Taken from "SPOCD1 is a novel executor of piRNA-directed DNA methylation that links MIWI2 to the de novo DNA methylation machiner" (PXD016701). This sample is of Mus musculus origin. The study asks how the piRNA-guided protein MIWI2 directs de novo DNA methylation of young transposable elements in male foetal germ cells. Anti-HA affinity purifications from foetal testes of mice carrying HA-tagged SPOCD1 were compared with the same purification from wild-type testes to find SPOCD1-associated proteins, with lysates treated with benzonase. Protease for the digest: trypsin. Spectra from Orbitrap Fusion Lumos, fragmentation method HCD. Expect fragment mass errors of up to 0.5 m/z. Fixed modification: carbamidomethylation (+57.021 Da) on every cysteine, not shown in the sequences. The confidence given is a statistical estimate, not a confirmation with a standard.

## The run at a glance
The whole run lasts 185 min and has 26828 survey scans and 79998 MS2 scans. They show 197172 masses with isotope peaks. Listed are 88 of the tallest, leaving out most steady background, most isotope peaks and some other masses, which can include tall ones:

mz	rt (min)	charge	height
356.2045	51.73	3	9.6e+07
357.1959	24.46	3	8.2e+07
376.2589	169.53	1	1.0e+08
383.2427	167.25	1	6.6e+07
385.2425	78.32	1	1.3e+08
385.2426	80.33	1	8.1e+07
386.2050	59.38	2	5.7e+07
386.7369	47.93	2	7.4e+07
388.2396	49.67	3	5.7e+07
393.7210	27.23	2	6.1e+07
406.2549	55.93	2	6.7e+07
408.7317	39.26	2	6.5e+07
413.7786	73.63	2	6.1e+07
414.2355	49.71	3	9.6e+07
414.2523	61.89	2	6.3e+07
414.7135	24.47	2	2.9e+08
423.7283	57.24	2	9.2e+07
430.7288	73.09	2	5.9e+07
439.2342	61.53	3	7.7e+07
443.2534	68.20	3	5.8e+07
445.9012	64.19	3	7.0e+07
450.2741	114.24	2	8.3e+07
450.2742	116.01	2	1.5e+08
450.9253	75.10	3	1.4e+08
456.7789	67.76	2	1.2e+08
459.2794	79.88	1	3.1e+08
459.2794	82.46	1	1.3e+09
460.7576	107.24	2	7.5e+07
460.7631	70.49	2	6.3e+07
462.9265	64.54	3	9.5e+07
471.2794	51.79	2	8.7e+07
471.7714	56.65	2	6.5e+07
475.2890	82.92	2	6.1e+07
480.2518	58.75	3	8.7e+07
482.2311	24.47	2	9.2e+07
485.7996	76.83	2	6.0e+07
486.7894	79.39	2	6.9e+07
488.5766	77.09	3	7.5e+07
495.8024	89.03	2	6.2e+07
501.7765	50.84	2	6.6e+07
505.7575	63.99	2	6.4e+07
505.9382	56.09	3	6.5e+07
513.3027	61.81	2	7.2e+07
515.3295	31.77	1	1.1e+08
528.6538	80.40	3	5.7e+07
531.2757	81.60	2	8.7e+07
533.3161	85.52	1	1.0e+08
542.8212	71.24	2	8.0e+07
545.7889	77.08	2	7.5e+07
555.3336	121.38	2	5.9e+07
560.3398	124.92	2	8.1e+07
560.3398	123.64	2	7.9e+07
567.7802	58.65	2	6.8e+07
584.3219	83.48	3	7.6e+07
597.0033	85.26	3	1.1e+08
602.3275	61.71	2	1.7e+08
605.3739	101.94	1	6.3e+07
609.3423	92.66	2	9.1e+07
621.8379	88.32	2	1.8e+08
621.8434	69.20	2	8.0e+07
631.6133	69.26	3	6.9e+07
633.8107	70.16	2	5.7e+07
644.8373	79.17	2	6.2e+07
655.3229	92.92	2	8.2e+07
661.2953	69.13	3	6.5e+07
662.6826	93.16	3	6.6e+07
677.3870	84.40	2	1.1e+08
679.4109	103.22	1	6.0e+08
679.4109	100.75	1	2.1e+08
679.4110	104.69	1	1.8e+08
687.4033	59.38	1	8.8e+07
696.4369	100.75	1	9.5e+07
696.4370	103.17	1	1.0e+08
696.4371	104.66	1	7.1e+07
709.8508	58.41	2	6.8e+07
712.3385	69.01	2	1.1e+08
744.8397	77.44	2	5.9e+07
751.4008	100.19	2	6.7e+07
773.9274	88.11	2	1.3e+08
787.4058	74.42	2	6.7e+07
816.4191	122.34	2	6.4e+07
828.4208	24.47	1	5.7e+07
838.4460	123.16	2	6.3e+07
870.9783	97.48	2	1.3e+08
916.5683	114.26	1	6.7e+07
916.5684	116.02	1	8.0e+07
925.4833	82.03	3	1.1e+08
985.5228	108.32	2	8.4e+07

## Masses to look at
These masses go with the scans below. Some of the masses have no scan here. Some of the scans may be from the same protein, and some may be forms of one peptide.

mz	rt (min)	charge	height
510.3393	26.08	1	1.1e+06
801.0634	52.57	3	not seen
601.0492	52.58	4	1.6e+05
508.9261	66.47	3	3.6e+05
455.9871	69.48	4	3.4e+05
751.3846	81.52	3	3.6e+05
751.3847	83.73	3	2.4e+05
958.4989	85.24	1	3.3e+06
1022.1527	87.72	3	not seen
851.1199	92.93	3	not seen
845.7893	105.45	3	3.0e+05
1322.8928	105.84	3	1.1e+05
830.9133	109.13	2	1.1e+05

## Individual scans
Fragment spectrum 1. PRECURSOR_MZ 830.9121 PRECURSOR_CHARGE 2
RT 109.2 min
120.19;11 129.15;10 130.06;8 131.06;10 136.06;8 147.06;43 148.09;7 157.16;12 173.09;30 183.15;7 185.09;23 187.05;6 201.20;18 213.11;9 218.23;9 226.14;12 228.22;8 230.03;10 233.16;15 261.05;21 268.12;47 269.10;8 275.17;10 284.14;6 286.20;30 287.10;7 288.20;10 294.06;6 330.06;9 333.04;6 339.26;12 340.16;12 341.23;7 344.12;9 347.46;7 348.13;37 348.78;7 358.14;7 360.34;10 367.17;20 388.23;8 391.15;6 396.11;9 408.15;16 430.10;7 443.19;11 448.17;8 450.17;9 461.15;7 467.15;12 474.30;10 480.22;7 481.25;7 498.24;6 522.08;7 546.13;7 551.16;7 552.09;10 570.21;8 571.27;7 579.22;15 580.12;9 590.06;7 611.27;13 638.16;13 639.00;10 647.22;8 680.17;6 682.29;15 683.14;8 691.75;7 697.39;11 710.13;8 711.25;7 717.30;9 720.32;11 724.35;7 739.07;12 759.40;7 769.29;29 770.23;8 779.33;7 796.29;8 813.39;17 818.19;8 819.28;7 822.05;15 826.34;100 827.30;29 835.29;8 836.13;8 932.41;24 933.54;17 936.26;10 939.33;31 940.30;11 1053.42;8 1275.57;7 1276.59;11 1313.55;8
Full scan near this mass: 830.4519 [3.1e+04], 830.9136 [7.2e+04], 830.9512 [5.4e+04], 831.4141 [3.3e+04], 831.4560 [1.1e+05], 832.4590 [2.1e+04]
Fragment assignments: 288.20 -> y2 +LR, 448.17 -> y3 +C, 611.27 -> y4 +Y, 682.29 -> y5 +A, 769.29 -> y6 +S, 826.34 -> y7 +G, 939.33 -> y8 +L, 1053.42 -> y9 +N, 1313.55 -> y11 +LF, 201.20 -> b2 +TV, 348.13 -> b3 +M[+15.9949], 461.15 -> b4 +L, 835.29 -> b7 +FNL, 157.16 -> y1-H2O, 430.10 -> y3-H2O, 183.15 -> b2-H2O, 330.06 -> b3-H2O, 443.19 -> b4-H2O, 173.09 -> a2, 822.05 -> parent-H2O^2, 120.19 -> imm(F), 136.06 -> imm(Y), 683.14 -> y5 M+1, 770.23 -> y6 M+1, 827.30 -> y7 M+1, 940.30 -> y8 M+1
Shortlist:
1. TVM[+15.9949]LFNLGSAYCLR - 99%
Protein: CCR4-NOT transcription complex subunit 10 (Cnot10, Q8BH15)

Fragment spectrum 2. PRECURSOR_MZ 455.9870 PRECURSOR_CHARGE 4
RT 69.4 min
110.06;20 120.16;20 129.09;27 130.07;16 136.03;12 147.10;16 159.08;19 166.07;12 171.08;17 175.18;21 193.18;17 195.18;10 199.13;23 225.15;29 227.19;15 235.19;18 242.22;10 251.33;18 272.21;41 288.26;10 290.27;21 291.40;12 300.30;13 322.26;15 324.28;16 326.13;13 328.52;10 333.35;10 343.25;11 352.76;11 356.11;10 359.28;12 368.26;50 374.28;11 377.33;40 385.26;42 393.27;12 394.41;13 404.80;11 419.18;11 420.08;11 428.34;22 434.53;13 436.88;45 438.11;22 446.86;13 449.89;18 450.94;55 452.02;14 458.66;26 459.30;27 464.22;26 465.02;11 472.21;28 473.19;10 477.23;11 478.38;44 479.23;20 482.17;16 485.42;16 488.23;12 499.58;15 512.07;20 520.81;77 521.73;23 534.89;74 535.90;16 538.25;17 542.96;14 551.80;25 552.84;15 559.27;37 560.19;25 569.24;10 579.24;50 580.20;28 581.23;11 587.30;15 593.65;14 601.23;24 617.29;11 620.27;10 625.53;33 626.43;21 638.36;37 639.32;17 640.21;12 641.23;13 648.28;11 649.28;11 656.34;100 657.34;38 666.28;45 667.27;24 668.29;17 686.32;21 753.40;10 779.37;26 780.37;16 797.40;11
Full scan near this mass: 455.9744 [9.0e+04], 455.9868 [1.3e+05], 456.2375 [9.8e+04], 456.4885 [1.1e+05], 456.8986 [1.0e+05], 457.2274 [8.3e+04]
Fragment assignments: 175.18 -> y1 +R, 288.26 -> y2 +L, 385.26 -> y3 +P, 472.21 -> y4 +S, 559.27 -> y5 +S, 656.34 -> y6 +P, 753.40 -> y7 +P, 377.33 -> y7^2, 225.15 -> b2 +SH, 450.94 -> b8^2, 534.89 -> b10^2 +PA, 666.28 -> b13-H2O^2, 512.07 -> b5 or b15^3, 110.06 -> imm(H), 473.19 -> y4 M+1, 657.34 -> y6 M+1
Shortlist:
1. SHDGDKFIPAPPSSPLR - 99%
Protein: CCR4-NOT transcription complex subunit 10 (Cnot10, Q8BH15)

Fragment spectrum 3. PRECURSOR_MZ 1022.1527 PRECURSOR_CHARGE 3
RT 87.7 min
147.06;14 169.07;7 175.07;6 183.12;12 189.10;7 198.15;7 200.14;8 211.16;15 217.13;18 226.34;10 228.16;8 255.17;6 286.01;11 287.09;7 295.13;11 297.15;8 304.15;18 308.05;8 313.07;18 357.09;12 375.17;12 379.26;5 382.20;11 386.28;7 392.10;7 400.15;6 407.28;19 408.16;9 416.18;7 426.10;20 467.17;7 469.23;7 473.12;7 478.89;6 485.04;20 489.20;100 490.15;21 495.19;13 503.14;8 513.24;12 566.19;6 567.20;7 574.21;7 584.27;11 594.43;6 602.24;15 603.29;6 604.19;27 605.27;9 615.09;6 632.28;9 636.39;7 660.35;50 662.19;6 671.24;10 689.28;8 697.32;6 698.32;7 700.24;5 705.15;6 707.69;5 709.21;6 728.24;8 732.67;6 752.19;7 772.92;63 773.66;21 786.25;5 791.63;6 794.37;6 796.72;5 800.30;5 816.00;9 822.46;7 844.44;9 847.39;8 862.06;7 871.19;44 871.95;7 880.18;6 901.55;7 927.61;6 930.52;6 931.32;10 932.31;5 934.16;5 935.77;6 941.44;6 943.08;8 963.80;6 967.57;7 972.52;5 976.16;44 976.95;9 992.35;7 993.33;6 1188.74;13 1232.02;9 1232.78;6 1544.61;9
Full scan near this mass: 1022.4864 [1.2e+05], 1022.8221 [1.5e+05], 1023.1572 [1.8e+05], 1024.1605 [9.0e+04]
Fragment assignments: 175.07 -> y1 +R, 489.20 -> y4 +GPC, 604.19 -> y5 +N[+0.9840], 847.39 -> y7 +KD, 660.35 -> y11^2, 1544.61 -> y13 +PQ, 772.92 -> y13^2, 822.46 -> y14^2 +V, 871.19 -> y15^2 +P, 927.61 -> y16^2 +L, 976.16 -> y17^2 +P, 1188.74 -> y21^2, 1232.02 -> y22^2 +S, 217.13 -> b2 +SE, 304.15 -> b3 +S, 375.17 -> b4 +A, 503.14 -> b5 +Q, 602.24 -> b6 +V, 689.28 -> b7 +S, 786.25 -> b8 +P, 286.01 -> b3-H2O, 357.09 -> b4-H2O, 584.27 -> b6-H2O, 671.24 -> b7-H2O, 189.10 -> a2, 490.15 -> y4 M+1, 603.29 -> b6 M+1, 605.27 -> y5 M+1
Shortlist:
1. SESAQVSPNTIPLPVPQPNTCKDN[+0.9840]GPCR - 90%
Protein: Fibulin-2 (Fbln2, P37889)

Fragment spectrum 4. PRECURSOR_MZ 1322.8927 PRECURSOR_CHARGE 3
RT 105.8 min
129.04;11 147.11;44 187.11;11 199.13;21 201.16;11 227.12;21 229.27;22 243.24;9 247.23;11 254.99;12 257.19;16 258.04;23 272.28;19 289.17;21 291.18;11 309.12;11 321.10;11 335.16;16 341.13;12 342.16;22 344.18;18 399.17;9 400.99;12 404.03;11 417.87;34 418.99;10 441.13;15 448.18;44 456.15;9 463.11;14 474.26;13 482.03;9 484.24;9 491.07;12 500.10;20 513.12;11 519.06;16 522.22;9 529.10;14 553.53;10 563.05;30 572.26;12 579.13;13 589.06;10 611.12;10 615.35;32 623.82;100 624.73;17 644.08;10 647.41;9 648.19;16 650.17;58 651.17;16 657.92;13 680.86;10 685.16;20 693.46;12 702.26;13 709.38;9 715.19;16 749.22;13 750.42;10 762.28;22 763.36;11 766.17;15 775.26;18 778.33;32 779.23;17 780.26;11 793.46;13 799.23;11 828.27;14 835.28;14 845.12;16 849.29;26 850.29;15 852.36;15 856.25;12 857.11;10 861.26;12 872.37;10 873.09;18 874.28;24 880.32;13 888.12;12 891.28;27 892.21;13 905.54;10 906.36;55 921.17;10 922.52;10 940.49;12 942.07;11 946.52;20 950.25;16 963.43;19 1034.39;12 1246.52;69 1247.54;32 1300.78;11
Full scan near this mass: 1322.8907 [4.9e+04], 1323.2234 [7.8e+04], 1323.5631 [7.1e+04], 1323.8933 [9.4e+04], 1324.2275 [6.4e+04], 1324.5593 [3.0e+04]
Fragment assignments: 335.16 -> y2 +CR, 448.18 -> y3 +I, 650.17 -> y5 +SD, 778.33 -> y6 +Q, 849.29 -> y7 +A, 906.36 -> y8 +G, 1246.52 -> y11 +PEN, 623.82 -> y11^2, 342.16 -> b3 +DLI, 572.26 -> b5 +ET, 963.43 -> b8 +CCA, 1034.39 -> b9 +A, 874.28 -> b7-H2O, 651.17 -> y5 M+1, 779.23 -> y6 M+1, 850.29 -> y7 M+1, 1247.54 -> y11 M+1
Shortlist:
1. DLIETCCAAGQQWAIDNDECQEIPENGAQSDICR - 90%
Protein: Fibulin-2 (Fbln2, P37889)

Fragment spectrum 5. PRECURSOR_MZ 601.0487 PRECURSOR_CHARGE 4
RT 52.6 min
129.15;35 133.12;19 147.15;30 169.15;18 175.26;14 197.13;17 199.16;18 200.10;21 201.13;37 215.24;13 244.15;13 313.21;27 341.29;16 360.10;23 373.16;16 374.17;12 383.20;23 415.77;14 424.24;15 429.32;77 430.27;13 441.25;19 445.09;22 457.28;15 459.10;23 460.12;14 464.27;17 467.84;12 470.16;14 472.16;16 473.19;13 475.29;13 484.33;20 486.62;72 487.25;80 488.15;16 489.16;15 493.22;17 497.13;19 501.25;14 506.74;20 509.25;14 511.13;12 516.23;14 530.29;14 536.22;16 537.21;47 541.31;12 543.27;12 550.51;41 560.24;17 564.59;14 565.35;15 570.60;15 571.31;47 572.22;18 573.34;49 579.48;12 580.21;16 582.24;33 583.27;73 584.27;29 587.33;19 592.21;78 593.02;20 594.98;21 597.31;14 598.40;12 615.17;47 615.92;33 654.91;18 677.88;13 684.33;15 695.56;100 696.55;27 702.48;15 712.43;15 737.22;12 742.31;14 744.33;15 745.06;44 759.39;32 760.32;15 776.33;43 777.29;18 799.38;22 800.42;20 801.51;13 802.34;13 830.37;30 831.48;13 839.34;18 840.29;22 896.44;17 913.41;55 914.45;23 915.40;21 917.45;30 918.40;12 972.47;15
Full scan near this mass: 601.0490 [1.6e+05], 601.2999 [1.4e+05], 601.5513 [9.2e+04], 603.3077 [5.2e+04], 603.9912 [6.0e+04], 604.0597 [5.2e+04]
Fragment assignments: 147.15 -> y1 +K, 429.32 -> y4 +PGK, 702.48 -> y7 +GTD, 759.39 -> y8 +G, 830.37 -> y9 +A, 917.45 -> y10 +S, 615.17 -> y13^2 +AQL, 695.56 -> y14^2 +C, 745.06 -> y15^2 +V, 573.34 -> y17^3 +DN, 200.10 -> b2 +KA, 313.21 -> b3 +L, 441.25 -> b4 +Q, 684.33 -> b6 +EN, 799.38 -> b7 +D, 913.41 -> b8 +N, 129.15 -> y1-H2O, 424.24 -> b4-NH3, 896.44 -> b8-NH3, 506.74 -> b9^2 or y11-H2O^2, 430.27 -> y4 M+1, 760.32 -> y8 M+1, 831.48 -> y9 M+1, 914.45 -> b8 M+1, 918.40 -> y10 M+1
Shortlist:
1. KALQENDNVCAQLSAGGTDPGKK - 99%
Protein: CCR4-NOT transcription complex subunit 10 (Cnot10, Q8BH15)

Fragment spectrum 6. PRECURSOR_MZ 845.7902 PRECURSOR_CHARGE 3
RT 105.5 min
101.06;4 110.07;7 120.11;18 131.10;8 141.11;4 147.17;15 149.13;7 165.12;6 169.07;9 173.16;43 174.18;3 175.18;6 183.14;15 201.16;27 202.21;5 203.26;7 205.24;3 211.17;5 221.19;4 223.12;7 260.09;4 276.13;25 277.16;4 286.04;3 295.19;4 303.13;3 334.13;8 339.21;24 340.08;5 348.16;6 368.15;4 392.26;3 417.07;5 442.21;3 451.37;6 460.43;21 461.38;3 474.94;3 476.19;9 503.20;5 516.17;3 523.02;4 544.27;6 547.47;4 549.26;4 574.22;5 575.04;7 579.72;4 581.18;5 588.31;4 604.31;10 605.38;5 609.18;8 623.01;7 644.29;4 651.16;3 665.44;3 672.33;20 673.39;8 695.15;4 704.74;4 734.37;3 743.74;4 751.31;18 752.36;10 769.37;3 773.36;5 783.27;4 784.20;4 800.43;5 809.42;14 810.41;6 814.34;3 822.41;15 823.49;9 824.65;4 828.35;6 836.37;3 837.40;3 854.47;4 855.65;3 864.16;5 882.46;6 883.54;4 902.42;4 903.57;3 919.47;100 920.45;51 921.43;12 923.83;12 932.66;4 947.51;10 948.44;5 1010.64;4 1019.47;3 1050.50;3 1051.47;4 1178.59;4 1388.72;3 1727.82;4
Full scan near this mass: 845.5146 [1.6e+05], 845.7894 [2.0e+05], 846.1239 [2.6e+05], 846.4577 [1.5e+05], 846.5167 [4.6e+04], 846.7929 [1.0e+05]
Fragment assignments: 175.18 -> y1 +R, 303.13 -> y2 +Q, 503.20 -> y4 +TV, 604.31 -> y5 +T, 751.31 -> y6 +F, 822.41 -> y7 +A, 919.47 -> y8 +P, 460.43 -> y8^2, 1050.50 -> y9 +M, 1178.59 -> y10 +Q, 1388.72 -> y12 +PI, 864.16 -> y15^2 +PIQ, 932.66 -> y16^2 +H, 201.16 -> b2 +TV, 348.16 -> b3 +F, 476.19 -> b4 +Q, 672.33 -> b6 +PV, 809.42 -> b7 +H, 1019.47 -> b9 +PI, 623.01 -> b11^2 +QP, 902.42 -> y8-NH3, 183.14 -> b2-H2O, 173.16 -> a2, 923.83 -> y16-H2O^2 or y16-NH3^2, 110.07 -> imm(H), 120.11 -> imm(F), 605.38 -> y5 M+1, 673.39 -> b6 M+1, 752.36 -> y6 M+1, 810.41 -> b7 M+1, 823.49 -> y7 M+1, 920.45 -> y8 M+1
Shortlist:
1. TVFQPVHPIQPIQMPAFTTVQR - 99%
Protein: CCR4-NOT transcription complex subunit 10 (Cnot10, Q8BH15)

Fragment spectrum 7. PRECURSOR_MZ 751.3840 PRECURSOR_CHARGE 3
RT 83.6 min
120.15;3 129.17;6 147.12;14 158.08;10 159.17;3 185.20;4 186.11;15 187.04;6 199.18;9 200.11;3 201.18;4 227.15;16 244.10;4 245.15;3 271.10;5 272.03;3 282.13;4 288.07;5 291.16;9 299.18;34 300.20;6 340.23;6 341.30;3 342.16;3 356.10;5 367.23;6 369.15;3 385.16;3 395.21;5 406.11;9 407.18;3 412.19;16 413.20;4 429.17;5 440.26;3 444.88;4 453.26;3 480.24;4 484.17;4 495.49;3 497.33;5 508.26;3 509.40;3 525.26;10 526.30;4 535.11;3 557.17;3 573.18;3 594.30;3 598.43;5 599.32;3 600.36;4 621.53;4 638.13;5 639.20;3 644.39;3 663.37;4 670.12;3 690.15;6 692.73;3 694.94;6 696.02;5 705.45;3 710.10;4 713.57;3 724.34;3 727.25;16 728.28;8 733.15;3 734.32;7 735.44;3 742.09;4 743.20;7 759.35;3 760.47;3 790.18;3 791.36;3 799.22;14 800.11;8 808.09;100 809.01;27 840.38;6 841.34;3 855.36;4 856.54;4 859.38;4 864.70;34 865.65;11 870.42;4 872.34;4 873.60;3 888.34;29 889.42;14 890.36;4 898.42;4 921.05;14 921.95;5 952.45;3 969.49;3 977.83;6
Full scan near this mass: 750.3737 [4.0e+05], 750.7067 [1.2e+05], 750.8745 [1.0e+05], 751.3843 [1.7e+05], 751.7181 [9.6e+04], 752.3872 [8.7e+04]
Fragment assignments: 147.12 -> y1 +K, 291.16 -> y3 +GS, 406.11 -> y4 +N[+0.9840], 663.37 -> y6 +QE, 791.36 -> y7 +K, 888.34 -> y8 +P, 808.09 -> y14^2, 921.05 -> y16^2 +LL, 186.11 -> b2 +NA, 299.18 -> b3 +L, 412.19 -> b4 +L, 525.26 -> b5 +L, 158.08 -> a2, 864.70 -> y15^2 or b8, 407.18 -> y4 M+1, 413.20 -> b4 M+1, 526.30 -> b5 M+1, 889.42 -> y8 M+1
Shortlist:
1. NALLLLPEEQQDPKQEN[+0.9840]GSK - 98%
Protein: CCR4-NOT transcription complex subunit 10 (Cnot10, Q8BH15)

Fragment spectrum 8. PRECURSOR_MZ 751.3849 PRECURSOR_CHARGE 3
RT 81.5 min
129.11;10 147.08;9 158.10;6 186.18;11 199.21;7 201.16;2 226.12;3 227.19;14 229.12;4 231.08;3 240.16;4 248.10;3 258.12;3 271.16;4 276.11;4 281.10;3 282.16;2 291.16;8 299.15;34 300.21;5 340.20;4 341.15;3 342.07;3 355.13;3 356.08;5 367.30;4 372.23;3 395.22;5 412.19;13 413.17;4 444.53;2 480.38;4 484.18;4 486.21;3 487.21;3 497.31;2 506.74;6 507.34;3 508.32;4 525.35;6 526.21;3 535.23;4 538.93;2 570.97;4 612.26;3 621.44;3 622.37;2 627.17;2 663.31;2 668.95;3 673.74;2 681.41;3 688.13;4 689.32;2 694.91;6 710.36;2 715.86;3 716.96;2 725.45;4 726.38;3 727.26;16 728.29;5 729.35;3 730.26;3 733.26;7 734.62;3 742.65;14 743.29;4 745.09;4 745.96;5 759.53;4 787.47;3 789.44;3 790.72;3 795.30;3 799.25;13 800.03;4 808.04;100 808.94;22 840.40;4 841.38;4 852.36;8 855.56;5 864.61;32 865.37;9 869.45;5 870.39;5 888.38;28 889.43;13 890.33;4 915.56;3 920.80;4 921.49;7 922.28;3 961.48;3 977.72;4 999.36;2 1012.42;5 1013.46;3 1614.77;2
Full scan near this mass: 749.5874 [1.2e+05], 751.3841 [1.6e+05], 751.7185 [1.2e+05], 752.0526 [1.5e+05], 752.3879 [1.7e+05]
Same precursor as scan 7, but 2 min earlier. Shared peaks include scan 7's b3, b4, b5, y1, y3, y6, y8 and y14^2.
Fragment assignments: 147.08 -> y1 +K, 291.16 -> y3 +GS, 535.23 -> y5 +EN[+0.9840], 663.31 -> y6 +Q, 888.38 -> y8 +PK, 694.91 -> y12^2, 1614.77 -> y14 +PE, 808.04 -> y14^2, 864.61 -> y15^2 +L, 186.18 -> b2 +NA, 299.15 -> b3 +L, 412.19 -> b4 +L, 525.35 -> b5 +L, 129.11 -> y1-H2O, 281.10 -> b3-H2O, 395.22 -> b4-NH3, 507.34 -> b5-H2O, 508.32 -> b5-NH3, 158.10 -> a2, 271.16 -> a3, 799.25 -> y14-NH3^2 or y14-H2O^2, 413.17 -> b4 M+1, 526.21 -> b5 M+1, 889.43 -> y8 M+1
Shortlist:
1. NALLLLPEEQQDPKQEN[+0.9840]GSK - 95%
Protein: CCR4-NOT transcription complex subunit 10 (Cnot10, Q8BH15)

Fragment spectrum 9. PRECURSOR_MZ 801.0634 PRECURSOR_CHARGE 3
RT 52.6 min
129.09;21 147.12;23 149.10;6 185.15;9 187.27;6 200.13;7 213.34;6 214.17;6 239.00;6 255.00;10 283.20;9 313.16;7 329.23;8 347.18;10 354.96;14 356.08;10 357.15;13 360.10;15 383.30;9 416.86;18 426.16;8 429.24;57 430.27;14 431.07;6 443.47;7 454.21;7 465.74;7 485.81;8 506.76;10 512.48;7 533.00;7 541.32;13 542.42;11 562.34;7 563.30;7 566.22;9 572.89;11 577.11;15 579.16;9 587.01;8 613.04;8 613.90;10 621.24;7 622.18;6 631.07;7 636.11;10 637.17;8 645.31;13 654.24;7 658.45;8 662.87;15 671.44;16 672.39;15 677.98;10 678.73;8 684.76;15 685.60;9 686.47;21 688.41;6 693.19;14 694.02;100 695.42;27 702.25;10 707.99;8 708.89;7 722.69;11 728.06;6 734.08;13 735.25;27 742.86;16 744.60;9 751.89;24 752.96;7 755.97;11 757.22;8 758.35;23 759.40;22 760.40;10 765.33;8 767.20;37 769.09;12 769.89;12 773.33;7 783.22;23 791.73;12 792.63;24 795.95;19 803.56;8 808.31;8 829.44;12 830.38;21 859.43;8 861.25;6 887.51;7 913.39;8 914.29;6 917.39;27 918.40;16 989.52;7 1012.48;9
The same neutral mass as scan 5, in a different charge state and at about the same time. Recurring here: scan 5's b8, y1, y4, y7, y8, y9, y10 and y14^2.
Fragment assignments: 147.12 -> y1 +K, 429.24 -> y4 +PGK, 645.31 -> y6 +TD, 702.25 -> y7 +G, 759.40 -> y8 +G, 830.38 -> y9 +A, 917.39 -> y10 +S, 695.42 -> y14^2, 859.43 -> y17^2 +DNV, 200.13 -> b2 +KA, 313.16 -> b3 +L, 913.39 -> b8, 1012.48 -> b9 +V, 742.86 -> b13^2, 129.09 -> y1-H2O, 506.76 -> b9^2 or y11-H2O^2, 686.47 -> b12^2 or y14-H2O^2, 430.27 -> y4 M+1, 760.40 -> y8 M+1, 914.29 -> b8 M+1, 918.40 -> y10 M+1
Shortlist:
1. KALQENDNVCAQLSAGGTDPGKK - 99%
Protein: CCR4-NOT transcription complex subunit 10 (Cnot10, Q8BH15)

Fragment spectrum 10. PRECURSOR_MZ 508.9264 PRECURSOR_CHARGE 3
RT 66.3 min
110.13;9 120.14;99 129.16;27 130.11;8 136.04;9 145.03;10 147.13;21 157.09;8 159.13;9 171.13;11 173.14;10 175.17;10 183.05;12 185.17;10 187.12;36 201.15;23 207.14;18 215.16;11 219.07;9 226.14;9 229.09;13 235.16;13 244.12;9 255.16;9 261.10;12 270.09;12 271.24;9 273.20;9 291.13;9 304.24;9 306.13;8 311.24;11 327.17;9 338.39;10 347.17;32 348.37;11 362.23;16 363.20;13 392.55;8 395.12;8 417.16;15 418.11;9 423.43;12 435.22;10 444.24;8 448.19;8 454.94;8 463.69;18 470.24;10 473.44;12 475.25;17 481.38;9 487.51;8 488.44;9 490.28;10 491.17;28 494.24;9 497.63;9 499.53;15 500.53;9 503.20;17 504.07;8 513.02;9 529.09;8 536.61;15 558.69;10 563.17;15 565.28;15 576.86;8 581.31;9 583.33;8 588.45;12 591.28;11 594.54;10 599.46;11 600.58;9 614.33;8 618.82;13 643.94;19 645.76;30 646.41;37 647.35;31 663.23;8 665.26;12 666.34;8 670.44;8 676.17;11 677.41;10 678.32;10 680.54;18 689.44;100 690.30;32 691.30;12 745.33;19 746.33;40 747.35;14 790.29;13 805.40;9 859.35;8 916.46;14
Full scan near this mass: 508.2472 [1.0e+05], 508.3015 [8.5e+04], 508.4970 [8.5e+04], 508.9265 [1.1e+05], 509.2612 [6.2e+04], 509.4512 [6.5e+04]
Fragment assignments: 147.13 -> y1 +K, 261.10 -> y2 +N, 362.23 -> y3 +T, 475.25 -> y4 +L, 588.45 -> y5 +L, 645.76 -> y11^2, 235.16 -> b2 +FS, 448.19 -> b4 +GR, 207.14 -> a2, 689.44 -> y6 or y12^2, 503.20 -> parent-H2O^3, 120.14 -> imm(F)
Shortlist:
1. FSGRPMCTLLTNK - 99%
Protein: CCR4-NOT transcription complex subunit 10 (Cnot10, Q8BH15)

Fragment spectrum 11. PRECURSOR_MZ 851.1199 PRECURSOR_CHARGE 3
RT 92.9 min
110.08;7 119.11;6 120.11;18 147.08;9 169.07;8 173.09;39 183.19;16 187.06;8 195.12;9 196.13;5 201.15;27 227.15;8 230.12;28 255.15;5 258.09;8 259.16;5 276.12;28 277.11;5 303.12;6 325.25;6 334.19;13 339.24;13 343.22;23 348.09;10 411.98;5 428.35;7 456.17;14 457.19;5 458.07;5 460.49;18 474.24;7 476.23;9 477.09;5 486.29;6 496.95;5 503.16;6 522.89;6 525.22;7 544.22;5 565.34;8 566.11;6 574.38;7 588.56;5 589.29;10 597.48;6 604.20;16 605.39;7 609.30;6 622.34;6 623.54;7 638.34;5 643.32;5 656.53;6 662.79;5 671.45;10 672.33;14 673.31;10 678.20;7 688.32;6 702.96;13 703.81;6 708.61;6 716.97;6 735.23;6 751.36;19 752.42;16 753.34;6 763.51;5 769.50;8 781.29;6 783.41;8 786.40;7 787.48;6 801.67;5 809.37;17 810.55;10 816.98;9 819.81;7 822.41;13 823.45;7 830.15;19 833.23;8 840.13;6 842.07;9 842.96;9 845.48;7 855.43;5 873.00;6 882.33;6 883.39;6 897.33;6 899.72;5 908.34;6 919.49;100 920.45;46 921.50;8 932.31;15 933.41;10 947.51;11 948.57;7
Compared with scan 6, this peptide measures about 15.99 Da heavier. The peaks in common include scan 6's b6, b7, y2, y4, y5, y6, y7 and y8.
Fragment assignments: 303.12 -> y2 +QR, 503.16 -> y4 +TV, 604.20 -> y5 +T, 751.36 -> y6 +F, 822.41 -> y7 +A, 919.49 -> y8 +P, 702.96 -> y12^2, 201.15 -> b2 +TV, 348.09 -> b3 +F, 476.23 -> b4 +Q, 672.33 -> b6 +PV, 809.37 -> b7 +H, 816.98 -> b14^2, 173.09 -> a2, 110.08 -> imm(H), 120.11 -> imm(F), 605.39 -> y5 M+1, 810.55 -> b7 M+1, 920.45 -> y8 M+1
Shortlist:
1. TVFQPVHPIQPIQM[+15.9949]PAFTTVQR - 99%
Protein: CCR4-NOT transcription complex subunit 10 (Cnot10, Q8BH15)

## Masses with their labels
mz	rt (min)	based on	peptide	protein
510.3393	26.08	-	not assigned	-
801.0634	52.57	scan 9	KALQENDNVCAQLSAGGTDPGKK	Cnot10
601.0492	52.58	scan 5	KALQENDNVCAQLSAGGTDPGKK	Cnot10
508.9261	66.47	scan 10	FSGRPMCTLLTNK	Cnot10
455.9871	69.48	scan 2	SHDGDKFIPAPPSSPLR	Cnot10
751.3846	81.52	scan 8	NALLLLPEEQQDPKQEN[+0.9840]GSK	Cnot10
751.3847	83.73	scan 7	NALLLLPEEQQDPKQEN[+0.9840]GSK	Cnot10
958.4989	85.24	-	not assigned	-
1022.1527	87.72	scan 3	SESAQVSPNTIPLPVPQPNTCKDN[+0.9840]GPCR	Fbln2
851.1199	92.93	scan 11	TVFQPVHPIQPIQM[+15.9949]PAFTTVQR	Cnot10
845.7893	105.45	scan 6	TVFQPVHPIQPIQMPAFTTVQR	Cnot10
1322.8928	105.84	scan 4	DLIETCCAAGQQWAIDNDECQEIPENGAQSDICR	Fbln2
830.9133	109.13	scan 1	TVM[+15.9949]LFNLGSAYCLR	Cnot10

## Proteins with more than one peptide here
- Scans 1, 2, 5, 6, 7, 8, 9, 10 and 11: 6 peptides of CCR4-NOT transcription complex subunit 10 (Cnot10, Q8BH15). These scans cover residues 318-353, 467-486, 508-524, 643-656 and 722-743 of its 744 residues.
- Scans 3 and 4: 2 peptides of Fibulin-2 (Fbln2, P37889). These scans cover residues 430-463 and 653-680 of its 1221 residues.